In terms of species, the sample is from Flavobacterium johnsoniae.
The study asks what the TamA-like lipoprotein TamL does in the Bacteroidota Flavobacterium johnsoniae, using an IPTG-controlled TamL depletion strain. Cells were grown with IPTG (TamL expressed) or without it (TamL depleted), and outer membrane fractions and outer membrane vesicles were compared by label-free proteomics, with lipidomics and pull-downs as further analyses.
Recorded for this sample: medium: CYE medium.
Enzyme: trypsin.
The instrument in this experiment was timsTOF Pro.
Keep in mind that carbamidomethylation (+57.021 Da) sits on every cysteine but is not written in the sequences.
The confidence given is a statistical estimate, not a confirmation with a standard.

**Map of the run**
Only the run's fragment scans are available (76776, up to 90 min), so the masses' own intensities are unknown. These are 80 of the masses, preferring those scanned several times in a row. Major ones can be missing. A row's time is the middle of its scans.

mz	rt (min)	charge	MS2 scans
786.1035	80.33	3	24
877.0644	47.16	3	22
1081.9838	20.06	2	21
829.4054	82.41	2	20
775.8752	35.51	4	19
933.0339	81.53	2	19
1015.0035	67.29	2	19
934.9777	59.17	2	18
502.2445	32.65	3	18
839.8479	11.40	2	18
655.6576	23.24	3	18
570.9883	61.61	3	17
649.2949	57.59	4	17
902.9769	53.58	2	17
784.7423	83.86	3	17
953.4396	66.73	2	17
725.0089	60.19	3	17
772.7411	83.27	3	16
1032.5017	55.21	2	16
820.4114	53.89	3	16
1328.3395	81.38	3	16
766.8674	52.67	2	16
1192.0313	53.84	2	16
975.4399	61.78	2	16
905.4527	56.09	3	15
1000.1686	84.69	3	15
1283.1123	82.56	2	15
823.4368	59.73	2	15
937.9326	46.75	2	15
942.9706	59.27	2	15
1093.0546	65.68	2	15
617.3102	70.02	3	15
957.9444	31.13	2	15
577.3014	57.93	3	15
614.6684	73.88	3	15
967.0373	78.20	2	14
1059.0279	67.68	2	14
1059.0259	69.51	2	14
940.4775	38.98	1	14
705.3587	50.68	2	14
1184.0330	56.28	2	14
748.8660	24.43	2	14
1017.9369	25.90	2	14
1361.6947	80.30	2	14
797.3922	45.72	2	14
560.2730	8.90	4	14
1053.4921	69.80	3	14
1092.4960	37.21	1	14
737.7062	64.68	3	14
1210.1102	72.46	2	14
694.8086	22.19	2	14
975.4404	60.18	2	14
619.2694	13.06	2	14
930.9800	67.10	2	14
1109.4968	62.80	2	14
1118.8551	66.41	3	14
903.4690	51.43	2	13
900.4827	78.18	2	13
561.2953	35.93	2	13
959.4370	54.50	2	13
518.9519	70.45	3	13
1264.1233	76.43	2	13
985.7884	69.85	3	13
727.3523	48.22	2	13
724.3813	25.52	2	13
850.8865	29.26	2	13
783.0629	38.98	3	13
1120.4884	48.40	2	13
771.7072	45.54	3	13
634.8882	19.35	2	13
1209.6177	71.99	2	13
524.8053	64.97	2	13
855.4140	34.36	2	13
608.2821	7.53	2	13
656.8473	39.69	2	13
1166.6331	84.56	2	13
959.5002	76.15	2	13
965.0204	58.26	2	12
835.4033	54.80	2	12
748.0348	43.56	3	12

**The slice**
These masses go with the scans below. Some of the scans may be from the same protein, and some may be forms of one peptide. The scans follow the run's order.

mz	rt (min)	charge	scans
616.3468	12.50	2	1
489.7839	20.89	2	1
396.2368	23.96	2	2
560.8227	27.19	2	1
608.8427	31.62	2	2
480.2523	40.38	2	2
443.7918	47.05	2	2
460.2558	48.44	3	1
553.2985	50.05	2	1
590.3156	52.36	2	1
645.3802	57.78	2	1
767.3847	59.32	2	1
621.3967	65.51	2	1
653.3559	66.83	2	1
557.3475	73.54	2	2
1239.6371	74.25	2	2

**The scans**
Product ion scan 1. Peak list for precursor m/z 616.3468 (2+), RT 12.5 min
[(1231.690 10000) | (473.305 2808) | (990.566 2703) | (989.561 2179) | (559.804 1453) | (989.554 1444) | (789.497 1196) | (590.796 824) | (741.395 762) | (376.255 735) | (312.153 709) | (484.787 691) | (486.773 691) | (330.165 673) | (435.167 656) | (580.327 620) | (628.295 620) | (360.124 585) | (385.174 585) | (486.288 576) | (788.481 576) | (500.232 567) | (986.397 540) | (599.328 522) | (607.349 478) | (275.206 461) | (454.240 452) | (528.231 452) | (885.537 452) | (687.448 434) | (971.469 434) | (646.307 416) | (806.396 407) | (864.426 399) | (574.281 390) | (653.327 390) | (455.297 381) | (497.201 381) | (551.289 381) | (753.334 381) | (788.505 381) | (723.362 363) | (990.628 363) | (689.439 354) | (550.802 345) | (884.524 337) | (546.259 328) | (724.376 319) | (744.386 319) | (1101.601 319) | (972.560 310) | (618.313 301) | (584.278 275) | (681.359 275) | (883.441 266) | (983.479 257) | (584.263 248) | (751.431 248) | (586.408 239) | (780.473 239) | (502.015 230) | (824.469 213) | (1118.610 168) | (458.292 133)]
Peptide call: IESNTTIPTKK, near certain
From: Chaperone protein DnaK (dnaK, A5FGL1)
Peak labels: {"275.21": "y2+", "312.15": "b3-H2O+", "330.17": "b3+", "376.26": "y3+", "455.30": "y4-H2O+", "473.31": "y4+", "486.29": "y9-H2O++", "486.77": "y9-NH3++", "528.23": "b5-NH3+", "550.80": "y10-H2O++", "551.29": "y10-NH3++", "559.80": "y10++", "607.35": "p-H2O++", "628.30": "b6-H2O+", "646.31": "b6+", "687.45": "y6+", "788.48": "y7+", "884.52": "y8-H2O+", "989.56": "y9+", "990.57": "y9+ isotope", "1118.61": "y10+", "1231.69": "p+"}

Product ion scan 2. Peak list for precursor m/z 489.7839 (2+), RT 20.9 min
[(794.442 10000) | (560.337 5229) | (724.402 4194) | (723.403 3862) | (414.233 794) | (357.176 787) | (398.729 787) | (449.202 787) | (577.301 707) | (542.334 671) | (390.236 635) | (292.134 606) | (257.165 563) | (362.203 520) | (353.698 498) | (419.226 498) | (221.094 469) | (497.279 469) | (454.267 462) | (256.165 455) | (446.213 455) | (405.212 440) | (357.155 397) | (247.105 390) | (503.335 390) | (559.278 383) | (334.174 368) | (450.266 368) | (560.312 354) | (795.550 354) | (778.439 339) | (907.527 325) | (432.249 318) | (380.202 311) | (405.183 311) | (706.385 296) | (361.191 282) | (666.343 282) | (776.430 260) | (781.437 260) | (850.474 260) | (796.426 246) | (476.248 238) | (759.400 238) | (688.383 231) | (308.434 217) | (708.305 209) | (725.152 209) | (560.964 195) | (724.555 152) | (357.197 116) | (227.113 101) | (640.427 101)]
Peptide call: ALAYGLDKK, near certain
From: Chaperone protein DnaK (dnaK, A5FGL1)
Peak labels: {"256.17": "b3+", "334.17": "int YGL", "353.70": "y6-NH3++", "362.20": "y6++", "390.24": "y3+", "405.21": "int LAYG", "414.23": "int GLDK", "419.23": "b4+", "449.20": "int YGLD", "454.27": "y8++", "476.25": "b5+", "542.33": "y5-H2O+", "560.34": "y5+", "706.39": "y6-NH3+", "723.40": "y6+", "776.43": "y7-H2O+", "794.44": "y7+", "907.53": "y8+"}

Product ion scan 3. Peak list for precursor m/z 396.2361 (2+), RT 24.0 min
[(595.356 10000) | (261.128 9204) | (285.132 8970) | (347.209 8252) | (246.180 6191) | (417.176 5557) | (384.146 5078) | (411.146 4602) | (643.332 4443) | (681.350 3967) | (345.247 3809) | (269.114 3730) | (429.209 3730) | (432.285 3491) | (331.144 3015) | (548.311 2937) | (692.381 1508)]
Peptide call: VPYSVVK, near certain
From: Chaperone protein DnaK (dnaK, A5FGL1)
Peak labels: {"246.18": "y2+", "345.25": "y3+", "429.21": "b4-H2O+", "432.29": "y4+", "595.36": "y5+"}

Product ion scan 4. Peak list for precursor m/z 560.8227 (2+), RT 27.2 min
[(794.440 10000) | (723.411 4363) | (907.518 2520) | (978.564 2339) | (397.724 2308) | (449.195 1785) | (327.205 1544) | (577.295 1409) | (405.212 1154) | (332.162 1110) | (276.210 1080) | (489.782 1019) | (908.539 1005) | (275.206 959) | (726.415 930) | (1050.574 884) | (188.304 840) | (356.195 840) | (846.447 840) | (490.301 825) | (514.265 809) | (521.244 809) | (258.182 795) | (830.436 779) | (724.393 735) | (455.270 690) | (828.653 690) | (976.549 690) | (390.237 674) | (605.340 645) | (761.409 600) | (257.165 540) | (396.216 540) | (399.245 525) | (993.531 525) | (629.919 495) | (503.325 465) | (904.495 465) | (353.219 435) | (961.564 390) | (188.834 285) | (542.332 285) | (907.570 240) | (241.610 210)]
Relative to scan 2, the neutral mass is about 142.08 Da heavier. Shared peaks include scan 2's y3+, y6+, y7+ and y8+.
Peptide call: AAALAYGLDKK, near certain
From: Chaperone protein DnaK (dnaK, A5FGL1)
Peak labels: {"258.18": "y2-NH3+", "275.21": "y2+", "327.21": "b4+", "390.24": "y3+", "397.72": "y7++", "405.21": "int LAYG", "489.78": "y9++", "503.33": "y4+", "542.33": "y5-H2O+", "723.41": "y6+", "794.44": "y7+", "846.45": "b9+", "907.52": "y8+", "978.56": "y9+"}

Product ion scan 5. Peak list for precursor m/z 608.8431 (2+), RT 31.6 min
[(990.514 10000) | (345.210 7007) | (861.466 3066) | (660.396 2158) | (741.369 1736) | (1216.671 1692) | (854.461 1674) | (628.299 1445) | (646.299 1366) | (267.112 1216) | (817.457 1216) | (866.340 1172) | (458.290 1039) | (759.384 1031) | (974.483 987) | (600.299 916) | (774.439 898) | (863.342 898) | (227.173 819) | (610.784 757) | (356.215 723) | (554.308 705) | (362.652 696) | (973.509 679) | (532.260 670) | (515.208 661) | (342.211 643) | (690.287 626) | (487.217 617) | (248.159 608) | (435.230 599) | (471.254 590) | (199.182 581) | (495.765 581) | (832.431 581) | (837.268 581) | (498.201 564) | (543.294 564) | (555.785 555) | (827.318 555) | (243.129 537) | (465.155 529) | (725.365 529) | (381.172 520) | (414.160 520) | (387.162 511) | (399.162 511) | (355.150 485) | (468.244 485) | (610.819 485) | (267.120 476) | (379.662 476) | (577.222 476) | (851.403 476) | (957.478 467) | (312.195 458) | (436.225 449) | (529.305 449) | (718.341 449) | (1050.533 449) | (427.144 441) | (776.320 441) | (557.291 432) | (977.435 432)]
Peptide call: LIESNTTIPTK, near certain
From: Chaperone protein DnaK (dnaK, A5FGL1)
Peak labels: {"199.18": "a2+", "227.17": "b2+", "248.16": "y2+", "345.21": "y3+", "356.22": "b3+", "458.29": "y4+", "495.77": "y9++", "543.29": "y10-H2O++", "557.29": "b5+", "660.40": "y6+", "741.37": "b7-H2O+", "759.38": "b7+", "774.44": "y7+", "854.46": "b8-H2O+", "861.47": "y8+", "990.51": "y9+", "1216.67": "p+"}

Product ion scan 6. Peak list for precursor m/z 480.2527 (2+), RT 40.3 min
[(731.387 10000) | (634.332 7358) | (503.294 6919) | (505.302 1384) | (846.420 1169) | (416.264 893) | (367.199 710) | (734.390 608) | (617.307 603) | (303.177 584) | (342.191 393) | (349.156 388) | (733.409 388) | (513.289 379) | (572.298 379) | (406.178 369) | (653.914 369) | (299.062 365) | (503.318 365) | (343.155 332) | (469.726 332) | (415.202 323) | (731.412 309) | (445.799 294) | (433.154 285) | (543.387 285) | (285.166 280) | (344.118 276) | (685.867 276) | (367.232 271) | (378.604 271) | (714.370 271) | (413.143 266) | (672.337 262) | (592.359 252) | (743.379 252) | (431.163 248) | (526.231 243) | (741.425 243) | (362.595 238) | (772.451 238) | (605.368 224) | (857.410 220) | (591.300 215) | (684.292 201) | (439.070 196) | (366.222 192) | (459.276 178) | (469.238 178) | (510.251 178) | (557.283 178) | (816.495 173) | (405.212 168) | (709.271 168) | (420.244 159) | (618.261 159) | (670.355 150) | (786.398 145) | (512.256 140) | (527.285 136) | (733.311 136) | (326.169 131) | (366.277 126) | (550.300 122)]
Peptide call: LDPMSLQR, near certain
From: Chaperone protein DnaK (dnaK, A5FGL1)
Peak labels: {"285.17": "y2-H2O+", "303.18": "y2+", "326.17": "b3+", "415.20": "y7-NH3++", "416.26": "y3+", "431.16": "int DPMS", "503.29": "y4+", "526.23": "b5-H2O+", "617.31": "y5-NH3+", "634.33": "y5+", "714.37": "y6-NH3+", "731.39": "y6+", "846.42": "y7+"}

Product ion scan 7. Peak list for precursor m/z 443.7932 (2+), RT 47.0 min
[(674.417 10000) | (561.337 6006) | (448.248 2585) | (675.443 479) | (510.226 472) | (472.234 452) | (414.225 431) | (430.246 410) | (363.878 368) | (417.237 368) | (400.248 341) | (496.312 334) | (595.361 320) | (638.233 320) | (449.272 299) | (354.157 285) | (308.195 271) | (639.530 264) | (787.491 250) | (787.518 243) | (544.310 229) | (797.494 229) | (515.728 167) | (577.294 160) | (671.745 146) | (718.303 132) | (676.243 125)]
Peptide call: VIIISSVR, very likely
From: Pimeloyl-ACP methyl ester carboxylesterase (SAMN05444388_10383, A0A1M7DX26)
Peak labels: {"430.25": "y4-H2O+", "448.25": "y4+", "544.31": "y5-NH3+", "561.34": "y5+", "674.42": "y6+", "787.49": "y7+"}

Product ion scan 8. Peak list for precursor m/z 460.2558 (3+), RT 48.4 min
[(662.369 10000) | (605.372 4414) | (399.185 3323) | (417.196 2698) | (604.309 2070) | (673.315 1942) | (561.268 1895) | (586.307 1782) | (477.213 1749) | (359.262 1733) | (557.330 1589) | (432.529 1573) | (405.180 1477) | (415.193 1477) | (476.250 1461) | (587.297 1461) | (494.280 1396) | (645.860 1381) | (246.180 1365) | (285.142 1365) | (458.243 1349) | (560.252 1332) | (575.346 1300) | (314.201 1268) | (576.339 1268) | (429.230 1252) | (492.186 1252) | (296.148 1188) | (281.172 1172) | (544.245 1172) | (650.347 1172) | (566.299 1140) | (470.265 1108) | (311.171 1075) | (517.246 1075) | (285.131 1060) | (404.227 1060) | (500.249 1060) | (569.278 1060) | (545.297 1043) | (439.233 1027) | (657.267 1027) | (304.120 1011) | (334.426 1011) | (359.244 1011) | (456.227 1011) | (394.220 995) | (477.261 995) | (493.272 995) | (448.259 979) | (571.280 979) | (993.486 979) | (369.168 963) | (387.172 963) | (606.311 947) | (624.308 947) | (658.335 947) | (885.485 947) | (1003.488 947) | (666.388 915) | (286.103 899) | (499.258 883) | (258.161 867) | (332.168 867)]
Peptide call: AKFEQLSDTLVK, near certain
From: Chaperone protein DnaK (dnaK, A5FGL1)
Peak labels: {"246.18": "y2+", "359.26": "y3+", "417.20": "int LSDT", "429.23": "int DTLV", "458.24": "b4-H2O+", "476.25": "b4+", "557.33": "y5-H2O+", "575.35": "y5+", "586.31": "b5-H2O+", "604.31": "b5+", "645.86": "y11-NH3++", "662.37": "y6+"}

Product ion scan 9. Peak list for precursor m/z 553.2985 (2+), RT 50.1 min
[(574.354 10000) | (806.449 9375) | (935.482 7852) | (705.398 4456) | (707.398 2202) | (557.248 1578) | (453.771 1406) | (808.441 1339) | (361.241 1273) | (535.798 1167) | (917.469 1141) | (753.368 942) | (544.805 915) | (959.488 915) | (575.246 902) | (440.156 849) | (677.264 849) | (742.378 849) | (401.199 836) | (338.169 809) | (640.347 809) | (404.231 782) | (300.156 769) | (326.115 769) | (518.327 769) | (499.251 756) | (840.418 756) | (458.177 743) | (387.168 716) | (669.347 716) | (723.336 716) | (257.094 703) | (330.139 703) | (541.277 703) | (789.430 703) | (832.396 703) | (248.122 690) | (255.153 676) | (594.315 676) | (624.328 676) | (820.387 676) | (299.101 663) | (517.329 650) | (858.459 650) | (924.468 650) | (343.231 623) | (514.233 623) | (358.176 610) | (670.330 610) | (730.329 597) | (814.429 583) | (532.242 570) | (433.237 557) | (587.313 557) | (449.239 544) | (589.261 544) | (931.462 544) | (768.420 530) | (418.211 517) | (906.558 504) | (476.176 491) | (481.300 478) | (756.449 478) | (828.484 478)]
Peptide call: GIETMGGVLTK, near certain
From: Chaperone protein DnaK (dnaK, A5FGL1)
Peak labels: {"300.16": "b3+", "343.23": "y3-H2O+", "361.24": "y3+", "401.20": "b4+", "514.23": "b5-H2O+", "517.33": "y5+", "532.24": "b5+", "574.35": "y6+", "589.26": "b6+", "705.40": "y7+", "789.43": "y8-NH3+", "806.45": "y8+", "840.42": "b9-H2O+", "917.47": "y9-H2O+", "935.48": "y9+", "959.49": "b10+"}

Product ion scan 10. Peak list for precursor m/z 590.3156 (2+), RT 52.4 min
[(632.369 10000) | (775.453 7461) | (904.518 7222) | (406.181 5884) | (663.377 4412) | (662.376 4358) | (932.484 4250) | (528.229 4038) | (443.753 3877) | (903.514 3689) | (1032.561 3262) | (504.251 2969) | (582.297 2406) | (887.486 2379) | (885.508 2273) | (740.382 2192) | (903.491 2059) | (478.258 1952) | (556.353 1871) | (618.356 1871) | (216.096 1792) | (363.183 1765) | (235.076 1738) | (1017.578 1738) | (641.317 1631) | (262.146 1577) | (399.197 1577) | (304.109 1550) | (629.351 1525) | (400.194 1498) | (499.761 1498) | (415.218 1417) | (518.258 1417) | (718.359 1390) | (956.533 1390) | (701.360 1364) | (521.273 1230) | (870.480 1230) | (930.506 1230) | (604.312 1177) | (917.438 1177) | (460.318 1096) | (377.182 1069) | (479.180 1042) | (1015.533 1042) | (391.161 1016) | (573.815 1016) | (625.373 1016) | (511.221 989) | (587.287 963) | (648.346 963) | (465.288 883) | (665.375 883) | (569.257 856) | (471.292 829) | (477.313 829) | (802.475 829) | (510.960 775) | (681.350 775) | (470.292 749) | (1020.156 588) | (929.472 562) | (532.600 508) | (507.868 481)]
Peptide call: FEQLSDTLVK, near certain
From: Chaperone protein DnaK (dnaK, A5FGL1)
Peak labels: {"377.18": "a3+", "443.75": "y8-NH3++", "460.32": "y4+", "518.26": "b4+", "587.29": "b5-H2O+", "662.38": "y6+", "775.45": "y7+", "885.51": "y8-H2O+", "903.51": "y8+", "917.44": "b8-NH3+", "1015.53": "y9-NH3+", "1032.56": "y9+"}

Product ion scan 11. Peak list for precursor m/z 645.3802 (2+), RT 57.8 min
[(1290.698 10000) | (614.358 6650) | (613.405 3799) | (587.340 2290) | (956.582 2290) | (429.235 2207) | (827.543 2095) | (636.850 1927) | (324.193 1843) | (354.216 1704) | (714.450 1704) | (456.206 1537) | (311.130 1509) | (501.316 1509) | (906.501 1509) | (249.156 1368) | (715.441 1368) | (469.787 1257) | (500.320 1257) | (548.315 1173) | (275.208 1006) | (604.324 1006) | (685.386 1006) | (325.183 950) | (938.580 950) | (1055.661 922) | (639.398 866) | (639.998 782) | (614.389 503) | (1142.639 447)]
Peptide call: FSVELTLPQKK, near certain
From: Hypothetical lipoprotein (Fjoh_3831, A5FD71)
Peak labels: {"275.21": "y2+", "354.22": "int PQK", "429.24": "int SVEL", "469.79": "y8-H2O++", "500.32": "y4+", "613.41": "y5+", "714.45": "y6+", "827.54": "y7+", "938.58": "y8-H2O+", "956.58": "y8+", "1055.66": "y9+"}

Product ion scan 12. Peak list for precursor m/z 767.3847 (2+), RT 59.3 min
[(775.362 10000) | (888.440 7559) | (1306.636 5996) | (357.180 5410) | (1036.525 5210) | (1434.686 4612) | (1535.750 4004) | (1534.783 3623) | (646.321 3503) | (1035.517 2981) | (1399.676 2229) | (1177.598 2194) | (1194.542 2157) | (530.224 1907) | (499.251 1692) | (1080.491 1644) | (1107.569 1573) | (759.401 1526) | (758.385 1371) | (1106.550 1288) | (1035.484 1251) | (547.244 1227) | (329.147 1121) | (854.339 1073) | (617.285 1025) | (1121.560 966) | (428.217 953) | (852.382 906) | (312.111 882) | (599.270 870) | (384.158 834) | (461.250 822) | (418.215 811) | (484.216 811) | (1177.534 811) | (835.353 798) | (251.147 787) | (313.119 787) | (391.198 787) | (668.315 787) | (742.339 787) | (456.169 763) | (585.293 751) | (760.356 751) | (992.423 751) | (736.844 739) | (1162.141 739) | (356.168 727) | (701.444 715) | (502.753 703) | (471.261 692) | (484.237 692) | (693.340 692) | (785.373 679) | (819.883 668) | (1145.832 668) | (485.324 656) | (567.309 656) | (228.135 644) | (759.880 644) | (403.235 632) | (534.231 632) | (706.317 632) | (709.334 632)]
Peptide call: VQEAAFLGAYSYSK, near certain
From: Beta-barrel assembly machine subunit BamD (SAMN05444388_104107, A0A1M5MAH7)
Peak labels: {"228.14": "b2+", "329.15": "int QEA", "357.18": "b3+", "403.24": "int AAFL", "428.22": "b4+", "484.24": "y4+", "499.25": "b5+", "646.32": "b6+", "709.33": "y13-NH3++", "758.39": "p-H2O++", "759.40": "b7+", "775.36": "y7+", "888.44": "y8+", "1035.52": "y9+", "1106.55": "y10+", "1177.60": "y11+", "1306.64": "y12+", "1434.69": "y13+"}

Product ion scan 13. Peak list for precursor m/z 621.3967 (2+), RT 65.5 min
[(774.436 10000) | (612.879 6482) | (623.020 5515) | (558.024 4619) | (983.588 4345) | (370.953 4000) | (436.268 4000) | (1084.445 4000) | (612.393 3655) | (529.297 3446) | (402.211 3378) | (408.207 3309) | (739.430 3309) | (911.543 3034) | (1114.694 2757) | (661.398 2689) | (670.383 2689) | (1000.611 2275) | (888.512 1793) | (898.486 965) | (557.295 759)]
Peptide call: KLILNIESLAK, toss-up
From: Pimeloyl-ACP methyl ester carboxylesterase (SAMN05444388_10383, A0A1M7DX26), if the peptide is right
Peak labels: {"529.30": "y5-H2O+", "612.39": "p-H2O++", "612.88": "p-NH3++", "774.44": "y7+", "911.54": "b8+", "983.59": "y9-NH3+", "1000.61": "y9+"}

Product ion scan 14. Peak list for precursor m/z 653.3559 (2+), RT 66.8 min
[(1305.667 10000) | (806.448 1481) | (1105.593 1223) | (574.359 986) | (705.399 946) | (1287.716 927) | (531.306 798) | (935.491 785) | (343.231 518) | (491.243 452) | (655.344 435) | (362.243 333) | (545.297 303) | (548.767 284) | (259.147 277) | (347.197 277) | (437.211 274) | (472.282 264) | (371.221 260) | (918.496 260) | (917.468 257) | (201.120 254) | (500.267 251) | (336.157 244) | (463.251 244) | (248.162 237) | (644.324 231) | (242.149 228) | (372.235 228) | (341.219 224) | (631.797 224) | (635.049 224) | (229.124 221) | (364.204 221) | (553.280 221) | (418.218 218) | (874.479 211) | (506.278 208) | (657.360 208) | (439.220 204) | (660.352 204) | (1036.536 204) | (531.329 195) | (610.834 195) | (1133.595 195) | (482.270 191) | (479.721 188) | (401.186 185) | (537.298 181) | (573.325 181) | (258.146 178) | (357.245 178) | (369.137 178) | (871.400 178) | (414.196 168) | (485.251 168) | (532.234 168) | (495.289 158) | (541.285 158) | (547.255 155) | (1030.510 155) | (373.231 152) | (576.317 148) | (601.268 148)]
Against scan 9, this peptide measures about 200.11 Da heavier. Recurring here: that scan's y6+, y7+, y8+ and y9+.
Peptide call: SLGIETMGGVLTK, near certain
From: Chaperone protein DnaK (dnaK, A5FGL1)
Peak labels: {"248.16": "y2+", "258.15": "b3+", "574.36": "y6+", "705.40": "y7+", "806.45": "y8+", "935.49": "y9+", "1105.59": "y11+"}

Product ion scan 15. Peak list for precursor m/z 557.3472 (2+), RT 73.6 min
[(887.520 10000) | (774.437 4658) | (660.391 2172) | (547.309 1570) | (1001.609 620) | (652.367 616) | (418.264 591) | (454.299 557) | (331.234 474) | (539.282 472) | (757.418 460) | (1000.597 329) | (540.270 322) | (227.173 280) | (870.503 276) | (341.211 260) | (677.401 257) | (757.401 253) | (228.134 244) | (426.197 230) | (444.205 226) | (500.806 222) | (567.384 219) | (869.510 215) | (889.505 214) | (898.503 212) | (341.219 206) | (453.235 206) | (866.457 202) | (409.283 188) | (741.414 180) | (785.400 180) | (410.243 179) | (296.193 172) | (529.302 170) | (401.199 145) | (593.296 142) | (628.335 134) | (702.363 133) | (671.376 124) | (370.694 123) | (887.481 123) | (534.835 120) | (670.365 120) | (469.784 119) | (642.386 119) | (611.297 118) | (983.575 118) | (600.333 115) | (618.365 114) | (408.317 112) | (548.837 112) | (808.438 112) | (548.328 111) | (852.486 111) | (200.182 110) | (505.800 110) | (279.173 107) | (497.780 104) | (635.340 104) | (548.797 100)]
Peptide call: LILNIESLAK, near certain
From: Pimeloyl-ACP methyl ester carboxylesterase (SAMN05444388_10383, A0A1M7DX26)
Peak labels: {"227.17": "b2+", "228.13": "int LN", "331.23": "y3+", "341.22": "int ILN", "401.20": "int ESLA", "418.26": "y4+", "444.21": "int NIES", "454.30": "b4+", "500.81": "y9++", "529.30": "y5-H2O+", "547.31": "y5+", "548.84": "p-NH3++", "567.38": "b5+", "642.39": "y6-H2O+", "660.39": "y6+", "757.40": "y7-NH3+", "774.44": "y7+", "869.51": "y8-H2O+", "870.50": "y8-NH3+", "887.52": "y8+", "983.58": "y9-NH3+", "1000.60": "y9+"}

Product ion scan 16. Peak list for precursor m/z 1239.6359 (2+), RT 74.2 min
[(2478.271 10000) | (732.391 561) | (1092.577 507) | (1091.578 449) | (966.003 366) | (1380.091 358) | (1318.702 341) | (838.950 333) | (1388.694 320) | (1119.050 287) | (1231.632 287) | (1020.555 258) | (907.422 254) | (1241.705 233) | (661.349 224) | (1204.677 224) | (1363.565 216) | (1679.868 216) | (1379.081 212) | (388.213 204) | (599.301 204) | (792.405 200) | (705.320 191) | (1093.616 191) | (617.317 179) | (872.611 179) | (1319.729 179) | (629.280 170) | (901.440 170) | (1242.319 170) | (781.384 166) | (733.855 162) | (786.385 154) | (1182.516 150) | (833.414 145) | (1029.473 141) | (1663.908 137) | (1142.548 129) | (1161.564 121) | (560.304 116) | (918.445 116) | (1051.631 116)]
Peptide call: IELSSSAETEINLPYVTATASGPK, very likely
From: Chaperone protein DnaK (dnaK, A5FGL1)
Peak labels: {"560.30": "y6+", "599.30": "b6-H2O+", "617.32": "b6+", "732.39": "y8+", "918.45": "b9+", "966.00": "y19-H2O++", "1029.47": "b10-H2O+", "1091.58": "y11+", "1092.58": "y11+ isotope", "1318.70": "y13+", "2478.27": "p+"}

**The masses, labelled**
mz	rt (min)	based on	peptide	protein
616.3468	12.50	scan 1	IESNTTIPTKK	dnaK
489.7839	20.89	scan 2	ALAYGLDKK	dnaK
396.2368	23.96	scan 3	VPYSVVK	dnaK
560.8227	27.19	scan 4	AAALAYGLDKK	dnaK
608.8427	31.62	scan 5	LIESNTTIPTK	dnaK
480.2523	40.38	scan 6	LDPMSLQR	dnaK
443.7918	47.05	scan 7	VIIISSVR	Pimeloyl-ACP methyl ester carboxylesterase (A0A1M7DX26)
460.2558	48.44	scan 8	AKFEQLSDTLVK	dnaK
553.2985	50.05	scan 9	GIETMGGVLTK	dnaK
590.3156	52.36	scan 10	FEQLSDTLVK	dnaK
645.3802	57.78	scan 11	FSVELTLPQKK	Hypothetical lipoprotein (A5FD71)
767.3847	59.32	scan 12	VQEAAFLGAYSYSK	Beta-barrel assembly machine subunit BamD (A0A1M5MAH7)
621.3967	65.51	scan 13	KLILNIESLAK (uncertain)	Pimeloyl-ACP methyl ester carboxylesterase (A0A1M7DX26), if the peptide is right
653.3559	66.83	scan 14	SLGIETMGGVLTK	dnaK
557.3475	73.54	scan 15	LILNIESLAK	Pimeloyl-ACP methyl ester carboxylesterase (A0A1M7DX26)
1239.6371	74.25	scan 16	IELSSSAETEINLPYVTATASGPK	dnaK

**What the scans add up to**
- Scans 1, 2, 3, 4, 5, 6, 8, 9, 10, 14 and 16: 11 peptides of Chaperone protein DnaK (dnaK, A5FGL1). These scans cover residues 87-93, 172-182, 248-255, 265-288, 297-308 and 392-416 of its 627 residues.
- Scans 7 and 15: 2 peptides of Pimeloyl-ACP methyl ester carboxylesterase (SAMN05444388_10383, A0A1M7DX26). These scans cover residues 85-92 and 117-126 of its 219 residues. Scan 13 may belong here too.